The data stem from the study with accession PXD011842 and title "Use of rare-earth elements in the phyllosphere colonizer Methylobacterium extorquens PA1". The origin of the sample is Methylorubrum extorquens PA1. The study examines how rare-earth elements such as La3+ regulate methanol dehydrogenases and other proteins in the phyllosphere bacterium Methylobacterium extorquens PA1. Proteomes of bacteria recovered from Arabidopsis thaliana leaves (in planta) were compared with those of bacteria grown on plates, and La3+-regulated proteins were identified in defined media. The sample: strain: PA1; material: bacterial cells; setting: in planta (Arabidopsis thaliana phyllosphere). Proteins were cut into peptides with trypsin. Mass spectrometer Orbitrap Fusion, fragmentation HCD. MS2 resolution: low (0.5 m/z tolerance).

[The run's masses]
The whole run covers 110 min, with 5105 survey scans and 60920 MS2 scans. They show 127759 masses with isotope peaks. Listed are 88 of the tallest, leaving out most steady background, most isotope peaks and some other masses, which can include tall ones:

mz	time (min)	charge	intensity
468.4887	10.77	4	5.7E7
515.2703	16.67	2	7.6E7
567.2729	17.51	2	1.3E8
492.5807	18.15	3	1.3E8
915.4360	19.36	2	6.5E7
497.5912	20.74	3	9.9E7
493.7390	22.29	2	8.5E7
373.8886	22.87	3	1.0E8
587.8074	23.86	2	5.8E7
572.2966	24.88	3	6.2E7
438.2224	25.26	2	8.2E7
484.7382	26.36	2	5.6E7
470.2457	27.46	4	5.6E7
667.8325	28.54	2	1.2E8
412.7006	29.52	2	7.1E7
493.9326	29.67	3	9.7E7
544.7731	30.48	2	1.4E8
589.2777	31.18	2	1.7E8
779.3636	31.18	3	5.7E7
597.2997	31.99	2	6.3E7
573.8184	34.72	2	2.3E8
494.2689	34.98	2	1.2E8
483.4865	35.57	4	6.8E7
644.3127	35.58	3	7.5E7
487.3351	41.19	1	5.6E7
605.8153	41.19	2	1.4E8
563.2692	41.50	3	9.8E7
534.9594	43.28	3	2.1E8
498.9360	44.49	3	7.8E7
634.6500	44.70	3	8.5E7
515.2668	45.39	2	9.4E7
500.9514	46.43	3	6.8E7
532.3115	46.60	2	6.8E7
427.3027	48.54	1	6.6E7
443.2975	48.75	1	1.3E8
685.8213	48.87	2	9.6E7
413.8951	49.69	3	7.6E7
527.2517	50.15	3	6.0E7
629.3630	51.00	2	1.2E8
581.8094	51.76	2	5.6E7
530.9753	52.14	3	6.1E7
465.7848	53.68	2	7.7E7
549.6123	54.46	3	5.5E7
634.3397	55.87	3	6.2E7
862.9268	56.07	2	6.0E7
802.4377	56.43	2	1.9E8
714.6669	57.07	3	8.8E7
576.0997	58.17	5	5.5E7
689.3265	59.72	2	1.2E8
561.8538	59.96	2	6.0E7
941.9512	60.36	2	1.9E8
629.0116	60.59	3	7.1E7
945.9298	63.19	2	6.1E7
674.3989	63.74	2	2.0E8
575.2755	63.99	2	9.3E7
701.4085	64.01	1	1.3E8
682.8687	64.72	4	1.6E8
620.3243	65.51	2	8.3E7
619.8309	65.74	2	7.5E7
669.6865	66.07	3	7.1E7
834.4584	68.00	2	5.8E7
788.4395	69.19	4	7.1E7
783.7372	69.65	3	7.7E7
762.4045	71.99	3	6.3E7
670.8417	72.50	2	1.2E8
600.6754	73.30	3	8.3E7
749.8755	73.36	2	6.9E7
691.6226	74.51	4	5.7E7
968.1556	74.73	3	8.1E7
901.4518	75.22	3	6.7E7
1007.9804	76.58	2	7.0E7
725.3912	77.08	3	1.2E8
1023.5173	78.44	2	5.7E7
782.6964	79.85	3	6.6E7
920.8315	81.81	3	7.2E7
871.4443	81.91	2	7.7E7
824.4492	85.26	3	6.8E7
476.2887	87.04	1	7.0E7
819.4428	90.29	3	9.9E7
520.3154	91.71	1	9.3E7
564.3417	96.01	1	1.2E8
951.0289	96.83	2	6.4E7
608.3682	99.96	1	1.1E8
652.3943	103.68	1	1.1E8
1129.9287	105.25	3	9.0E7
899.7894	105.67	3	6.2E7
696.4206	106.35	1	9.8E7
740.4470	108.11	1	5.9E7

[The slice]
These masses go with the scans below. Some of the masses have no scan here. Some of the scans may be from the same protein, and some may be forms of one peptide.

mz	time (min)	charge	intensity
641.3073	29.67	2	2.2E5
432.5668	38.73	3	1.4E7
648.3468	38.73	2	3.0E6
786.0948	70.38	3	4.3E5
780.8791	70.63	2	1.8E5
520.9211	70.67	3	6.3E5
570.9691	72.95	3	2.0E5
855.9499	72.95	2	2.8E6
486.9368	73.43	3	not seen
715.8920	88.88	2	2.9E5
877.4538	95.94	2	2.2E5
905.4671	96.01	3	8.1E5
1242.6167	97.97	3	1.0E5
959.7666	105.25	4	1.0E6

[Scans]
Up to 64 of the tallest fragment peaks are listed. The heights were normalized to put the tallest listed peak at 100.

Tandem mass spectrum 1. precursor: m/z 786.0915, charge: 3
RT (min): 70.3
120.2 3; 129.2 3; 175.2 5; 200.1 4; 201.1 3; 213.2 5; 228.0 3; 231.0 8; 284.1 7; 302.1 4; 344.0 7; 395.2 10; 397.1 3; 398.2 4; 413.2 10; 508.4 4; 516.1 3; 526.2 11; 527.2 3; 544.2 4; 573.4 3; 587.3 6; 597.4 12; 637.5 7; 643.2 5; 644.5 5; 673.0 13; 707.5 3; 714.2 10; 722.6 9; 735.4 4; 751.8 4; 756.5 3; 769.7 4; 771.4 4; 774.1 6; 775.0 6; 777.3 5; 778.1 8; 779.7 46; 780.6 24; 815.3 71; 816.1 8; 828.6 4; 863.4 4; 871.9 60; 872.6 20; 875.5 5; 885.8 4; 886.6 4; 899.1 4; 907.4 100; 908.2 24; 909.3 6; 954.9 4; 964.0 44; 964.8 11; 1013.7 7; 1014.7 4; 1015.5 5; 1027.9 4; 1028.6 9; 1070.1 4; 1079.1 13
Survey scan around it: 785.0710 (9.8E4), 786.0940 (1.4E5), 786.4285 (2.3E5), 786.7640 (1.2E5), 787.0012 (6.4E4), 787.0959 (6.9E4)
Likeliest peptide: EATELALANVAEGGRPYGAVIVR (50%) or EATEIALANVAEGGRPYGAVIVR (50%)
Mass alone cannot separate the I and L versions.
From: Nucleoside deaminase (KEC54_17360, A0AAX3W9W5, Methylorubrum extorquens)
Marked peaks for the first candidate:
120.2 3 <?>; 129.2 3 <?>; 175.2 5 <y1>; 200.1 4 <?>; 201.1 3 <?>; 213.2 5 <?>; 228.0 3 <?>; 231.0 8 <?>; 284.1 7 <b3-H2O>; 302.1 4 <b3>; 344.0 7 <?>; 395.2 10 <?>; 397.1 3 <?>; 398.2 4 <?>; 413.2 10 <b4-H2O>; 508.4 4 <?>; 516.1 3 <?>; 526.2 11 <b5-H2O>; 527.2 3 <b5-H2O iso1>; 544.2 4 <b5>; 573.4 3 <?>; 587.3 6 <?>; 597.4 12 <b6-H2O or y6-NH3>; 637.5 7 <y12 2+>; 643.2 5 <?>; 644.5 5 <?>; 673.0 13 <y13 2+>; 707.5 3 <?>; 714.2 10 <?>; 722.6 9 <y14 2+>; 735.4 4 <?>; 751.8 4 <?>; 756.5 3 <?>; 769.7 4 <?>; 771.4 4 <?>; 774.1 6 <?>; 775.0 6 <?>; 777.3 5 <?>; 778.1 8 <?>; 779.7 46 <y15 2+>; 780.6 24 <?>; 815.3 71 <y16 2+>; 816.1 8 <?>; 828.6 4 <?>; 863.4 4 <?>; 871.9 60 <b17 2+ or y17 2+>; 872.6 20 <?>; 875.5 5 <?>; 885.8 4 <?>; 886.6 4 <?>; 899.1 4 <?>; 907.4 100 <y18 2+>; 908.2 24 <?>; 909.3 6 <?>; 954.9 4 <?>; 964.0 44 <y19 2+>; 964.8 11 <?>; 1013.7 7 <?>; 1014.7 4 <?>; 1015.5 5 <?>; 1027.9 4 <?>; 1028.6 9 <?>; 1070.1 4 <?>; 1079.1 13 <?>

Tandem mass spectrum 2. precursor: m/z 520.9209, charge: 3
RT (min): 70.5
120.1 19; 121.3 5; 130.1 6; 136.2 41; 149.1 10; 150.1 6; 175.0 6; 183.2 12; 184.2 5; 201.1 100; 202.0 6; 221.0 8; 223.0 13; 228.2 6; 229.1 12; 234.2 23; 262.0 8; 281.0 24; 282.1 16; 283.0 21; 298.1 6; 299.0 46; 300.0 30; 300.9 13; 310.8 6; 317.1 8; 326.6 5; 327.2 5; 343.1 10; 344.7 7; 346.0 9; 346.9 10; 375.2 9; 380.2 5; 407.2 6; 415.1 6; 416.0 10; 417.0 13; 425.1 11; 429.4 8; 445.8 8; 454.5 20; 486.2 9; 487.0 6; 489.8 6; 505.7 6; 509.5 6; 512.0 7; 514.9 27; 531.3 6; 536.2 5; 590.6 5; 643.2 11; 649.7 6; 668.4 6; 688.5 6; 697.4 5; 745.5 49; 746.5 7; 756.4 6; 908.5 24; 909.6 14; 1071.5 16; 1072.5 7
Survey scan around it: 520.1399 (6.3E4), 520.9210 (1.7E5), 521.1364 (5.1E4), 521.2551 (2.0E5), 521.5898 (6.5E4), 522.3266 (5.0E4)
Likeliest peptide: DLNFYYGSFHGLK (99%)
From: Phosphate ABC transporter ATP-binding protein (pstB, A0A1S1P803, Methylorubrum extorquens)
Marked peaks:
120.1 19 <Imm-F>; 121.3 5 <?>; 130.1 6 <y1-NH3>; 136.2 41 <Imm-Y>; 149.1 10 <?>; 150.1 6 <?>; 175.0 6 <?>; 183.2 12 <?>; 184.2 5 <?>; 201.1 100 <a2>; 202.0 6 <?>; 221.0 8 <?>; 223.0 13 <?>; 228.2 6 <?>; 229.1 12 <b2>; 234.2 23 <?>; 262.0 8 <?>; 281.0 24 <?>; 282.1 16 <?>; 283.0 21 <?>; 298.1 6 <?>; 299.0 46 <y3-H2O>; 300.0 30 <?>; 300.9 13 <?>; 310.8 6 <?>; 317.1 8 <y3>; 326.6 5 <?>; 327.2 5 <?>; 343.1 10 <b3>; 344.7 7 <y6 2+>; 346.0 9 <?>; 346.9 10 <?>; 375.2 9 <?>; 380.2 5 <?>; 407.2 6 <?>; 415.1 6 <?>; 416.0 10 <?>; 417.0 13 <?>; 425.1 11 <?>; 429.4 8 <?>; 445.8 8 <?>; 454.5 20 <y4 or y8 2+>; 486.2 9 <?>; 487.0 6 <?>; 489.8 6 <?>; 505.7 6 <?>; 509.5 6 <?>; 512.0 7 <?>; 514.9 27 <?>; 531.3 6 <?>; 536.2 5 <?>; 590.6 5 <?>; 643.2 11 <?>; 649.7 6 <?>; 668.4 6 <?>; 688.5 6 <y6>; 697.4 5 <?>; 745.5 49 <y7>; 746.5 7 <y7 iso1>; 756.4 6 <?>; 908.5 24 <y8>; 909.6 14 <y8 iso1>; 1071.5 16 <y9>; 1072.5 7 <y9 iso1>

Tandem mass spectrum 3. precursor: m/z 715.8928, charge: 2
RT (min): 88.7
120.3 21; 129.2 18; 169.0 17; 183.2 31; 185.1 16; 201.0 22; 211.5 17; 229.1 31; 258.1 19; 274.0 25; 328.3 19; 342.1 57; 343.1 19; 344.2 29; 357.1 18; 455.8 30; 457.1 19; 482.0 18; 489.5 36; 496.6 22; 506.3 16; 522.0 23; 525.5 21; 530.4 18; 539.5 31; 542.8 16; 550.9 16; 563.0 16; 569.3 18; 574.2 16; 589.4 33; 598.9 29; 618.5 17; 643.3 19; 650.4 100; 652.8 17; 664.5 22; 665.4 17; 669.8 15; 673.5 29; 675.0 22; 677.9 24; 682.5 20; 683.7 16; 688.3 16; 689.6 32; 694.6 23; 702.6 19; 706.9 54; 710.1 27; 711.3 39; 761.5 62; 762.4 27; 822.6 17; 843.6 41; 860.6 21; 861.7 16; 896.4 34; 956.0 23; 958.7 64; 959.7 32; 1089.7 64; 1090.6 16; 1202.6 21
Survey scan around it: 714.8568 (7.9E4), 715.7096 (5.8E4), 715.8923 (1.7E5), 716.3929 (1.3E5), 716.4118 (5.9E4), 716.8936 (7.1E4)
Likeliest peptide: MPLMDGIALSLAAK (99%)
From: Response regulator (BK022_08310, A0A1S1P7C4, Methylorubrum extorquens)
Marked peaks:
120.3 21 <?>; 129.2 18 <y1-H2O>; 169.0 17 <?>; 183.2 31 <?>; 185.1 16 <?>; 201.0 22 <a2 or y2-NH3>; 211.5 17 <?>; 229.1 31 <b2>; 258.1 19 <?>; 274.0 25 <?>; 328.3 19 <?>; 342.1 57 <b3>; 343.1 19 <?>; 344.2 29 <?>; 357.1 18 <?>; 455.8 30 <?>; 457.1 19 <?>; 482.0 18 <?>; 489.5 36 <y5>; 496.6 22 <?>; 506.3 16 <?>; 522.0 23 <?>; 525.5 21 <?>; 530.4 18 <?>; 539.5 31 <?>; 542.8 16 <?>; 550.9 16 <?>; 563.0 16 <?>; 569.3 18 <?>; 574.2 16 <?>; 589.4 33 <?>; 598.9 29 <?>; 618.5 17 <?>; 643.3 19 <?>; 650.4 100 <y13 2+>; 652.8 17 <?>; 664.5 22 <?>; 665.4 17 <?>; 669.8 15 <?>; 673.5 29 <y7>; 675.0 22 <?>; 677.9 24 <?>; 682.5 20 <?>; 683.7 16 <?>; 688.3 16 <?>; 689.6 32 <?>; 694.6 23 <?>; 702.6 19 <?>; 706.9 54 <precursor-H2O 2+>; 710.1 27 <?>; 711.3 39 <?>; 761.5 62 <?>; 762.4 27 <?>; 822.6 17 <?>; 843.6 41 <y9>; 860.6 21 <?>; 861.7 16 <?>; 896.4 34 <?>; 956.0 23 <?>; 958.7 64 <y10>; 959.7 32 <y10 iso1>; 1089.7 64 <y11>; 1090.6 16 <y11 iso1>; 1202.6 21 <y12>

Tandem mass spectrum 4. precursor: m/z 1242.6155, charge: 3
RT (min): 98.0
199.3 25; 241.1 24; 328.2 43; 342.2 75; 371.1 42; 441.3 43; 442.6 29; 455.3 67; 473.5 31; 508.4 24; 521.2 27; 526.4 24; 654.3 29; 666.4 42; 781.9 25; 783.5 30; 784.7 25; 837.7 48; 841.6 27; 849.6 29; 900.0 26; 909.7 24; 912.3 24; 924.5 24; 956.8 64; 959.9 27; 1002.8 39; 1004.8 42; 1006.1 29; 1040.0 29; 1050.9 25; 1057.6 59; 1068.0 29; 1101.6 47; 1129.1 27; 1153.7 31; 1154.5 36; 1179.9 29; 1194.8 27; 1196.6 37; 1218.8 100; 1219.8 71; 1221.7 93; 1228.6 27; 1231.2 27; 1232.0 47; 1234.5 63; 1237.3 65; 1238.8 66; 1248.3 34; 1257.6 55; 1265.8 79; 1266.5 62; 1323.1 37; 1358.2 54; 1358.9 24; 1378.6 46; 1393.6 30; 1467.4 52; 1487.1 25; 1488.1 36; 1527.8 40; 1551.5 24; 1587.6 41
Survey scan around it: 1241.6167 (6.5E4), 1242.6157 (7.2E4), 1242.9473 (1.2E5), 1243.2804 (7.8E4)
Likeliest peptide: LLDLVAEDAAALGC[+57.0215]NAQIAHALTITEC[+57.0215]GSSADGQIR at M+1 (50%)
From: Putative glutamate--cysteine ligase 2 (KEC54_26625, A0AAX3WEC7, Methylorubrum extorquens), if the peptide is right
Marked peaks:
199.3 25 <a2>; 241.1 24 <?>; 328.2 43 <?>; 342.2 75 <b3>; 371.1 42 <?>; 441.3 43 <?>; 442.6 29 <?>; 455.3 67 <b4>; 473.5 31 <y4>; 508.4 24 <?>; 521.2 27 <?>; 526.4 24 <?>; 654.3 29 <?>; 666.4 42 <?>; 781.9 25 <?>; 783.5 30 <?>; 784.7 25 <?>; 837.7 48 <?>; 841.6 27 <?>; 849.6 29 <?>; 900.0 26 <?>; 909.7 24 <?>; 912.3 24 <?>; 924.5 24 <?>; 956.8 64 <?>; 959.9 27 <?>; 1002.8 39 <?>; 1004.8 42 <?>; 1006.1 29 <?>; 1040.0 29 <?>; 1050.9 25 <?>; 1057.6 59 <?>; 1068.0 29 <?>; 1101.6 47 <?>; 1129.1 27 <?>; 1153.7 31 <?>; 1154.5 36 <?>; 1179.9 29 <?>; 1194.8 27 <?>; 1196.6 37 <?>; 1218.8 100 <?>; 1219.8 71 <?>; 1221.7 93 <?>; 1228.6 27 <?>; 1231.2 27 <?>; 1232.0 47 <?>; 1234.5 63 <?>; 1237.3 65 <y23 2+>; 1238.8 66 <?>; 1248.3 34 <?>; 1257.6 55 <?>; 1265.8 79 <y24 2+>; 1266.5 62 <?>; 1323.1 37 <?>; 1358.2 54 <?>; 1358.9 24 <?>; 1378.6 46 <?>; 1393.6 30 <y13>; 1467.4 52 <?>; 1487.1 25 <?>; 1488.1 36 <?>; 1527.8 40 <?>; 1551.5 24 <?>; 1587.6 41 <?>

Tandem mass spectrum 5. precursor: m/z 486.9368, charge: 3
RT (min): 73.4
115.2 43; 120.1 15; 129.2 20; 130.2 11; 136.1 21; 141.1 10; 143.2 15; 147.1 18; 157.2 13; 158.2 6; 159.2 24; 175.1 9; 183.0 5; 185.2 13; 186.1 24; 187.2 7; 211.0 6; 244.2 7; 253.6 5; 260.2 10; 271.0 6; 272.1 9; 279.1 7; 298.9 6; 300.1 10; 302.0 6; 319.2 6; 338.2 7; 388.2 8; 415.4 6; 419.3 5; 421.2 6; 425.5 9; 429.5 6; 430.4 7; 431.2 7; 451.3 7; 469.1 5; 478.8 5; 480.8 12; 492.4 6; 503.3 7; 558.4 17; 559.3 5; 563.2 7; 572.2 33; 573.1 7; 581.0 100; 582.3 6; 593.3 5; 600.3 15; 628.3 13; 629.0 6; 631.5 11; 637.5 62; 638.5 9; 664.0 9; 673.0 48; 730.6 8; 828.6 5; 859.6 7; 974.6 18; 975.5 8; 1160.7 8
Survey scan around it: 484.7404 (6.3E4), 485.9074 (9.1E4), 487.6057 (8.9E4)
Likeliest peptide: [+43.0058]-AALWDEVKDKLK (85%)
From: Phosphate ABC transporter ATP-binding protein (pstB, A0A1S1P803, Methylorubrum extorquens)
Marked peaks:
115.2 43 <b1>; 120.1 15 <?>; 129.2 20 <y1-H2O>; 130.2 11 <?>; 136.1 21 <?>; 141.1 10 <?>; 143.2 15 <?>; 147.1 18 <y1>; 157.2 13 <?>; 158.2 6 <?>; 159.2 24 <Imm-W>; 175.1 9 <?>; 183.0 5 <?>; 185.2 13 <?>; 186.1 24 <b2>; 187.2 7 <?>; 211.0 6 <?>; 244.2 7 <?>; 253.6 5 <?>; 260.2 10 <y2>; 271.0 6 <?>; 272.1 9 <?>; 279.1 7 <?>; 298.9 6 <?>; 300.1 10 <?>; 302.0 6 <?>; 319.2 6 <?>; 338.2 7 <?>; 388.2 8 <y3>; 415.4 6 <?>; 419.3 5 <?>; 421.2 6 <?>; 425.5 9 <y10 3+>; 429.5 6 <?>; 430.4 7 <y7 2+>; 431.2 7 <?>; 451.3 7 <?>; 469.1 5 <?>; 478.8 5 <?>; 480.8 12 <?>; 492.4 6 <?>; 503.3 7 <y4>; 558.4 17 <?>; 559.3 5 <?>; 563.2 7 <?>; 572.2 33 <?>; 573.1 7 <?>; 581.0 100 <y9 2+>; 582.3 6 <b5-H2O>; 593.3 5 <?>; 600.3 15 <b5>; 628.3 13 <y10-H2O 2+>; 629.0 6 <?>; 631.5 11 <y5>; 637.5 62 <y10 2+>; 638.5 9 <?>; 664.0 9 <y11-H2O 2+>; 673.0 48 <y11 2+>; 730.6 8 <y6>; 828.6 5 <?>; 859.6 7 <y7>; 974.6 18 <y8>; 975.5 8 <y8 iso1>; 1160.7 8 <y9>

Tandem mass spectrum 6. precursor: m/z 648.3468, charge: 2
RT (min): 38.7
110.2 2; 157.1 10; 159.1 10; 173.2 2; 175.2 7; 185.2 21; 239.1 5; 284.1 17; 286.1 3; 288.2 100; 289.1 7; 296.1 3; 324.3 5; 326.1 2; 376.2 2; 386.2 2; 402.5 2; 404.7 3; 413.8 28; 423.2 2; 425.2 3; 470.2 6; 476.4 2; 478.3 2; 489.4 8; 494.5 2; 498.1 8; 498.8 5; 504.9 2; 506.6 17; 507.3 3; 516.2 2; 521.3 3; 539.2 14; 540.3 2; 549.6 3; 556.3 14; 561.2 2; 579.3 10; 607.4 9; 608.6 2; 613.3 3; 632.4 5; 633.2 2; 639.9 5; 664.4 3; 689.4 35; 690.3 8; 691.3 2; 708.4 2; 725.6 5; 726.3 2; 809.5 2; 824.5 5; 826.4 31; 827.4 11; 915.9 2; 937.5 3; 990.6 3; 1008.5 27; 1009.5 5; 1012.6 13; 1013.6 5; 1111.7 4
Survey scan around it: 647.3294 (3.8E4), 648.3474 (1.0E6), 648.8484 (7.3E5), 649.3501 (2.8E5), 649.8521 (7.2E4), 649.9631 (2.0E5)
Likeliest peptide: ALVWHGTQDIR (99%)
From: Putative zink-containing alcohol dehydrogenase (TK0001_3566, A0A2N9AS35, Methylorubrum extorquens)
Marked peaks:
110.2 2 <?>; 157.1 10 <a2 or y1-H2O>; 159.1 10 <Imm-W>; 173.2 2 <?>; 175.2 7 <y1>; 185.2 21 <b2>; 239.1 5 <?>; 284.1 17 <b3>; 286.1 3 <?>; 288.2 100 <y2>; 289.1 7 <?>; 296.1 3 <?>; 324.3 5 <?>; 326.1 2 <?>; 376.2 2 <?>; 386.2 2 <?>; 402.5 2 <?>; 404.7 3 <?>; 413.8 28 <y7 2+>; 423.2 2 <?>; 425.2 3 <?>; 470.2 6 <b4>; 476.4 2 <?>; 478.3 2 <?>; 489.4 8 <?>; 494.5 2 <?>; 498.1 8 <?>; 498.8 5 <?>; 504.9 2 <?>; 506.6 17 <y8 2+>; 507.3 3 <?>; 516.2 2 <?>; 521.3 3 <?>; 539.2 14 <?>; 540.3 2 <?>; 549.6 3 <?>; 556.3 14 <y9 2+>; 561.2 2 <?>; 579.3 10 <a5>; 607.4 9 <b5>; 608.6 2 <?>; 613.3 3 <?>; 632.4 5 <y5>; 633.2 2 <y5 iso1>; 639.9 5 <?>; 664.4 3 <b6>; 689.4 35 <y6>; 690.3 8 <y6 iso1>; 691.3 2 <?>; 708.4 2 <?>; 725.6 5 <?>; 726.3 2 <?>; 809.5 2 <y7-NH3>; 824.5 5 <?>; 826.4 31 <y7>; 827.4 11 <y7 iso1>; 915.9 2 <?>; 937.5 3 <?>; 990.6 3 <b9-H2O>; 1008.5 27 <b9>; 1009.5 5 <b9 iso1>; 1012.6 13 <y8>; 1013.6 5 <y8 iso1>; 1111.7 4 <y9>

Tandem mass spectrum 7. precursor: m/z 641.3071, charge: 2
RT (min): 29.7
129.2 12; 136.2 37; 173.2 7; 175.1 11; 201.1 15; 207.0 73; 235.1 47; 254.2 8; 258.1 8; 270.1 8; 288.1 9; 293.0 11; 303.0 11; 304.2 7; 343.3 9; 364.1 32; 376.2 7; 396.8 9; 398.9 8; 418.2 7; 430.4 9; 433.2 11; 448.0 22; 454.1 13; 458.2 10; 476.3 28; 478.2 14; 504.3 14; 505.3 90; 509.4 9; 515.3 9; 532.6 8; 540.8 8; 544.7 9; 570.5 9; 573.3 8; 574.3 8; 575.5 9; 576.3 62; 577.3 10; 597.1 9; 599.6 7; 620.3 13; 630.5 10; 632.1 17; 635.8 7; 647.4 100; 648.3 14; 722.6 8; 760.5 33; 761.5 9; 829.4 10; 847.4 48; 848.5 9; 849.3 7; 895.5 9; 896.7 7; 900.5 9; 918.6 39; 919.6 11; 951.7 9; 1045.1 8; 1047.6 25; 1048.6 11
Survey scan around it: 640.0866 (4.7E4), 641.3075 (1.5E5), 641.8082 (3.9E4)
Likeliest peptide: AYEASLAAGGSER (99%)
From: Putative glutamate--cysteine ligase 2 (KEC54_26625, A0AAX3WEC7, Methylorubrum extorquens)
Marked peaks:
129.2 12 <?>; 136.2 37 <Imm-Y>; 173.2 7 <?>; 175.1 11 <y1>; 201.1 15 <?>; 207.0 73 <a2>; 235.1 47 <b2>; 254.2 8 <?>; 258.1 8 <?>; 270.1 8 <?>; 288.1 9 <?>; 293.0 11 <?>; 303.0 11 <?>; 304.2 7 <?>; 343.3 9 <?>; 364.1 32 <b3>; 376.2 7 <?>; 396.8 9 <?>; 398.9 8 <?>; 418.2 7 <b4-NH3>; 430.4 9 <?>; 433.2 11 <?>; 448.0 22 <?>; 454.1 13 <?>; 458.2 10 <?>; 476.3 28 <?>; 478.2 14 <?>; 504.3 14 <b5-H2O>; 505.3 90 <y5>; 509.4 9 <?>; 515.3 9 <?>; 532.6 8 <?>; 540.8 8 <?>; 544.7 9 <?>; 570.5 9 <?>; 573.3 8 <?>; 574.3 8 <?>; 575.5 9 <?>; 576.3 62 <y6>; 577.3 10 <y6 iso1>; 597.1 9 <?>; 599.6 7 <?>; 620.3 13 <?>; 630.5 10 <?>; 632.1 17 <?>; 635.8 7 <?>; 647.4 100 <y7>; 648.3 14 <y7 iso1>; 722.6 8 <?>; 760.5 33 <y8>; 761.5 9 <y8 iso1>; 829.4 10 <y9-H2O>; 847.4 48 <y9>; 848.5 9 <y9 iso1>; 849.3 7 <?>; 895.5 9 <?>; 896.7 7 <?>; 900.5 9 <y10-H2O>; 918.6 39 <y10>; 919.6 11 <y10 iso1>; 951.7 9 <?>; 1045.1 8 <?>; 1047.6 25 <y11>; 1048.6 11 <y11 iso1>

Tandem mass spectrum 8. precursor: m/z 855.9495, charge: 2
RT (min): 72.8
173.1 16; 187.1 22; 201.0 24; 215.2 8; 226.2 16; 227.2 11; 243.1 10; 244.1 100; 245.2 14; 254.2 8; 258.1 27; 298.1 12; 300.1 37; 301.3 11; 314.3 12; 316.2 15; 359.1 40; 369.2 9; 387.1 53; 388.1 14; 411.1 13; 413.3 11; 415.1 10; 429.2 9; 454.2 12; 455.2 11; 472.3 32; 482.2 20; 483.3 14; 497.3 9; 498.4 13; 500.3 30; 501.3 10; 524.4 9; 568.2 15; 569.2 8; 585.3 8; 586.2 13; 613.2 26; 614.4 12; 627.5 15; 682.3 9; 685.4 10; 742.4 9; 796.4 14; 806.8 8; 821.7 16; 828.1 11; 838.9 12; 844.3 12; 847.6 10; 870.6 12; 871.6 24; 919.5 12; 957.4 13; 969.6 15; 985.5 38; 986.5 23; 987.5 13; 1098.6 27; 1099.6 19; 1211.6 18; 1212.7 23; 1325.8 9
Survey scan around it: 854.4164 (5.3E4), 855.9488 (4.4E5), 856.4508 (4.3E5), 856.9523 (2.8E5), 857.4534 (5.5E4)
Likeliest peptide: AEGEILLDGQNVLDPK (99%)
From: Phosphate ABC transporter ATP-binding protein (pstB, A0A1S1P803, Methylorubrum extorquens)
Marked peaks:
173.1 16 <a2>; 187.1 22 <?>; 201.0 24 <b2>; 215.2 8 <?>; 226.2 16 <y2-H2O>; 227.2 11 <?>; 243.1 10 <?>; 244.1 100 <y2>; 245.2 14 <?>; 254.2 8 <?>; 258.1 27 <b3>; 298.1 12 <?>; 300.1 37 <?>; 301.3 11 <?>; 314.3 12 <?>; 316.2 15 <?>; 359.1 40 <y3>; 369.2 9 <b4-H2O>; 387.1 53 <b4>; 388.1 14 <b4 iso1>; 411.1 13 <?>; 413.3 11 <?>; 415.1 10 <?>; 429.2 9 <?>; 454.2 12 <y4-H2O>; 455.2 11 <?>; 472.3 32 <y4>; 482.2 20 <b5-H2O>; 483.3 14 <?>; 497.3 9 <?>; 498.4 13 <?>; 500.3 30 <b5>; 501.3 10 <b5 iso1>; 524.4 9 <?>; 568.2 15 <?>; 569.2 8 <?>; 585.3 8 <a6>; 586.2 13 <?>; 613.2 26 <b6>; 614.4 12 <b6 iso1>; 627.5 15 <?>; 682.3 9 <?>; 685.4 10 <y6>; 742.4 9 <?>; 796.4 14 <y7-NH3>; 806.8 8 <?>; 821.7 16 <?>; 828.1 11 <?>; 838.9 12 <?>; 844.3 12 <?>; 847.6 10 <?>; 870.6 12 <?>; 871.6 24 <?>; 919.5 12 <?>; 957.4 13 <?>; 969.6 15 <?>; 985.5 38 <y9>; 986.5 23 <y9 iso1>; 987.5 13 <?>; 1098.6 27 <y10>; 1099.6 19 <y10 iso1>; 1211.6 18 <y11>; 1212.7 23 <?>; 1325.8 9 <?>

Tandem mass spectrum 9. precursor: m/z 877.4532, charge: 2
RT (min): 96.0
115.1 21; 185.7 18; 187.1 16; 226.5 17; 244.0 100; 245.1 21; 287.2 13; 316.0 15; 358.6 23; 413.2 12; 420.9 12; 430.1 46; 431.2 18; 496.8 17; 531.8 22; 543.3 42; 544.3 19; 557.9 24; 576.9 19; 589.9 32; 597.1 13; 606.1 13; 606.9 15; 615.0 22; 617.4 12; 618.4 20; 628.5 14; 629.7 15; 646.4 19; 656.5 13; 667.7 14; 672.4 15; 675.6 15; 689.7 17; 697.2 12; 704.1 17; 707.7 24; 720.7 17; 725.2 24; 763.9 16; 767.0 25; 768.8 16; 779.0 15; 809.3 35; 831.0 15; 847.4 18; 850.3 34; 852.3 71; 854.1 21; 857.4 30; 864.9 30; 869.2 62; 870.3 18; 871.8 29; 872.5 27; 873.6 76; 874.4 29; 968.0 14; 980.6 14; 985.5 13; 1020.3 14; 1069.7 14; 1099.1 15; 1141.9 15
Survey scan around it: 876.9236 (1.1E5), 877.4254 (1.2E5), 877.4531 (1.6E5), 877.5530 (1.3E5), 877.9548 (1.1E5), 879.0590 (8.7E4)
Relative to scan 8, this peptide measures about 43.01 Da heavier. Shared peaks include that scan's y9. Moved by the same mass: scan 8's b4 to 430.1, b5 to 543.3, b6 to 656.5.
Likeliest peptide: [+43.0058]-AEGEILLDGQNVLDPK (90%)
From: Phosphate ABC transporter ATP-binding protein (pstB, A0A1S1P803, Methylorubrum extorquens)
Marked peaks:
115.1 21 <b1>; 185.7 18 <?>; 187.1 16 <?>; 226.5 17 <?>; 244.0 100 <y2 or b2>; 245.1 21 <?>; 287.2 13 <?>; 316.0 15 <?>; 358.6 23 <?>; 413.2 12 <?>; 420.9 12 <?>; 430.1 46 <b4>; 431.2 18 <b4 iso1>; 496.8 17 <?>; 531.8 22 <?>; 543.3 42 <b5>; 544.3 19 <b5 iso1>; 557.9 24 <?>; 576.9 19 <?>; 589.9 32 <?>; 597.1 13 <?>; 606.1 13 <?>; 606.9 15 <?>; 615.0 22 <?>; 617.4 12 <?>; 618.4 20 <?>; 628.5 14 <?>; 629.7 15 <?>; 646.4 19 <?>; 656.5 13 <b6>; 667.7 14 <?>; 672.4 15 <?>; 675.6 15 <?>; 689.7 17 <?>; 697.2 12 <?>; 704.1 17 <?>; 707.7 24 <?>; 720.7 17 <?>; 725.2 24 <?>; 763.9 16 <?>; 767.0 25 <?>; 768.8 16 <?>; 779.0 15 <?>; 809.3 35 <?>; 831.0 15 <?>; 847.4 18 <?>; 850.3 34 <?>; 852.3 71 <?>; 854.1 21 <?>; 857.4 30 <?>; 864.9 30 <?>; 869.2 62 <precursor-NH3 2+>; 870.3 18 <?>; 871.8 29 <?>; 872.5 27 <?>; 873.6 76 <?>; 874.4 29 <?>; 968.0 14 <?>; 980.6 14 <?>; 985.5 13 <y9>; 1020.3 14 <?>; 1069.7 14 <?>; 1099.1 15 <?>; 1141.9 15 <?>

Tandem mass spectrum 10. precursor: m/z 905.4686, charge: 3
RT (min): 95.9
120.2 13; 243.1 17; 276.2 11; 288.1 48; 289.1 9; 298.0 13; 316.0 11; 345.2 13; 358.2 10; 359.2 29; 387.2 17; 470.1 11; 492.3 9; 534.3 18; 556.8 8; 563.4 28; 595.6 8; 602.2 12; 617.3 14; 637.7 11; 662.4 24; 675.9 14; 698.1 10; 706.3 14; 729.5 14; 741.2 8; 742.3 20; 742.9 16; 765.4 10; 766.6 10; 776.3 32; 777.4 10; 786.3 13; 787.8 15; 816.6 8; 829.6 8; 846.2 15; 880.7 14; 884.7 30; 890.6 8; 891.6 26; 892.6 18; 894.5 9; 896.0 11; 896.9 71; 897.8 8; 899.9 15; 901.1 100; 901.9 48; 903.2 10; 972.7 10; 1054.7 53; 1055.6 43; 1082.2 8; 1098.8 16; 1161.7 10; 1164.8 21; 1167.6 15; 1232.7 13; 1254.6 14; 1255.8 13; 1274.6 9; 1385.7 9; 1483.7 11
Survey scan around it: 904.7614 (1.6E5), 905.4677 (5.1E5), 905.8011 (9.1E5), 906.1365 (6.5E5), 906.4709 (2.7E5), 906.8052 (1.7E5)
Likeliest peptide: VGMVFQKPTPFPMSIYDNVAFGLR (98%)
From: Phosphate ABC transporter ATP-binding protein (pstB, A0A1S1P803, Methylorubrum extorquens)
Marked peaks:
120.2 13 <?>; 243.1 17 <?>; 276.2 11 <?>; 288.1 48 <b3 or y2>; 289.1 9 <?>; 298.0 13 <?>; 316.0 11 <?>; 345.2 13 <y3>; 358.2 10 <?>; 359.2 29 <?>; 387.2 17 <b4>; 470.1 11 <?>; 492.3 9 <y4>; 534.3 18 <b5>; 556.8 8 <?>; 563.4 28 <y5>; 595.6 8 <?>; 602.2 12 <?>; 617.3 14 <?>; 637.7 11 <?>; 662.4 24 <y6 or b6>; 675.9 14 <?>; 698.1 10 <?>; 706.3 14 <?>; 729.5 14 <?>; 741.2 8 <?>; 742.3 20 <y13 2+>; 742.9 16 <?>; 765.4 10 <b14-H2O 2+>; 766.6 10 <?>; 776.3 32 <y7>; 777.4 10 <y7 iso1>; 786.3 13 <?>; 787.8 15 <?>; 816.6 8 <?>; 829.6 8 <?>; 846.2 15 <?>; 880.7 14 <?>; 884.7 30 <?>; 890.6 8 <?>; 891.6 26 <y8>; 892.6 18 <y8 iso1>; 894.5 9 <?>; 896.0 11 <?>; 896.9 71 <?>; 897.8 8 <?>; 899.9 15 <?>; 901.1 100 <?>; 901.9 48 <?>; 903.2 10 <?>; 972.7 10 <?>; 1054.7 53 <y9>; 1055.6 43 <y9 iso1>; 1082.2 8 <y19-H2O 2+>; 1098.8 16 <?>; 1161.7 10 <?>; 1164.8 21 <y20 2+>; 1167.6 15 <y10>; 1232.7 13 <b11>; 1254.6 14 <y11>; 1255.8 13 <y11 iso1>; 1274.6 9 <?>; 1385.7 9 <y12>; 1483.7 11 <?>

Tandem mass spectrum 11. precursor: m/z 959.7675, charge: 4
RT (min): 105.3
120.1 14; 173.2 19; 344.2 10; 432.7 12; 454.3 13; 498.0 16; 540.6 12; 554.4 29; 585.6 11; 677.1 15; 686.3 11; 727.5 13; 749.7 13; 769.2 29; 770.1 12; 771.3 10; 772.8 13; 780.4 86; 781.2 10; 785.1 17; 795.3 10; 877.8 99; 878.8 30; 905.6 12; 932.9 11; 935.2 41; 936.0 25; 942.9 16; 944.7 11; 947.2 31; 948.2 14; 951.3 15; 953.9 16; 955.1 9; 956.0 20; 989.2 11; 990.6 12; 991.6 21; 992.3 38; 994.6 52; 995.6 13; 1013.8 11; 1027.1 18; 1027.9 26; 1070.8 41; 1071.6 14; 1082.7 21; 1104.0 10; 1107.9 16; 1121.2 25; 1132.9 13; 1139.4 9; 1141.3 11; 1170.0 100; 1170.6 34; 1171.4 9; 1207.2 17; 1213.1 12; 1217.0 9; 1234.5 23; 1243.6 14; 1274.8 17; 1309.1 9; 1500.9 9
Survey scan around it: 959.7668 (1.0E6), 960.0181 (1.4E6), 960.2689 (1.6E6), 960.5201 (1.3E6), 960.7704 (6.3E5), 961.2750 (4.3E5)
Likeliest peptide: TVAQRPEVILFDEPTSALDPISTGRIEELIEQLR (90%)
From: Phosphate ABC transporter ATP-binding protein (pstB, A0A1S1P803, Methylorubrum extorquens)
Marked peaks:
120.1 14 <Imm-F>; 173.2 19 <a2>; 344.2 10 <?>; 432.7 12 <?>; 454.3 13 <?>; 498.0 16 <b9 2+>; 540.6 12 <?>; 554.4 29 <b10 2+>; 585.6 11 <?>; 677.1 15 <?>; 686.3 11 <?>; 727.5 13 <?>; 749.7 13 <?>; 769.2 29 <?>; 770.1 12 <?>; 771.3 10 <y6>; 772.8 13 <?>; 780.4 86 <y21 3+>; 781.2 10 <?>; 785.1 17 <?>; 795.3 10 <?>; 877.8 99 <y15 2+>; 878.8 30 <?>; 905.6 12 <?>; 932.9 11 <?>; 935.2 41 <y16 2+>; 936.0 25 <?>; 942.9 16 <?>; 944.7 11 <?>; 947.2 31 <?>; 948.2 14 <?>; 951.3 15 <?>; 953.9 16 <?>; 955.1 9 <?>; 956.0 20 <?>; 989.2 11 <?>; 990.6 12 <?>; 991.6 21 <y17 2+>; 992.3 38 <?>; 994.6 52 <b9>; 995.6 13 <b9 iso1>; 1013.8 11 <?>; 1027.1 18 <y18 2+>; 1027.9 26 <?>; 1070.8 41 <y19 2+>; 1071.6 14 <?>; 1082.7 21 <?>; 1104.0 10 <?>; 1107.9 16 <?>; 1121.2 25 <y20 2+>; 1132.9 13 <?>; 1139.4 9 <?>; 1141.3 11 <?>; 1170.0 100 <y21 2+>; 1170.6 34 <?>; 1171.4 9 <?>; 1207.2 17 <?>; 1213.1 12 <?>; 1217.0 9 <?>; 1234.5 23 <y22 2+>; 1243.6 14 <?>; 1274.8 17 <?>; 1309.1 9 <?>; 1500.9 9 <?>

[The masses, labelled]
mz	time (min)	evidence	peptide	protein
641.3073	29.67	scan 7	AYEASLAAGGSER	Putative glutamate--cysteine ligase 2 (A0AAX3WEC7)
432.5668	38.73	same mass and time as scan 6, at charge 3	ALVWHGTQDIR	Putative zink-containing alcohol dehydrogenase (A0A2N9AS35)
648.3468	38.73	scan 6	ALVWHGTQDIR	Putative zink-containing alcohol dehydrogenase (A0A2N9AS35)
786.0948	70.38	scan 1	EATELALANVAEGGRPYGAVIVR (I or L uncertain)	Nucleoside deaminase (A0AAX3W9W5)
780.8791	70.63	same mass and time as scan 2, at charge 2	DLNFYYGSFHGLK	pstB
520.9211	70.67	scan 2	DLNFYYGSFHGLK	pstB
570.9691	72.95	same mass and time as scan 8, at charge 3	AEGEILLDGQNVLDPK	pstB
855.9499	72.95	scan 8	AEGEILLDGQNVLDPK	pstB
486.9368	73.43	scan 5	[+43.0058]-AALWDEVKDKLK	pstB
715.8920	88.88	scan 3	MPLMDGIALSLAAK	Response regulator (A0A1S1P7C4)
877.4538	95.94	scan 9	[+43.0058]-AEGEILLDGQNVLDPK	pstB
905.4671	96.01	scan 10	VGMVFQKPTPFPMSIYDNVAFGLR	pstB
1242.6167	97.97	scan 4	LLDLVAEDAAALGC[+57.0215]NAQIAHALTITEC[+57.0215]GSSADGQIR at M+1 (uncertain)	Putative glutamate--cysteine ligase 2 (A0AAX3WEC7), if the peptide is right
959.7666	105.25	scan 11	TVAQRPEVILFDEPTSALDPISTGRIEELIEQLR	pstB

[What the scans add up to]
- Scans 2, 5, 8, 9, 10 and 11: 5 peptides of Phosphate ABC transporter ATP-binding protein (pstB, A0A1S1P803, Methylorubrum extorquens). These scans cover residues 29-41, 82-97, 107-130, 151-162 and 181-214 of its 271 residues.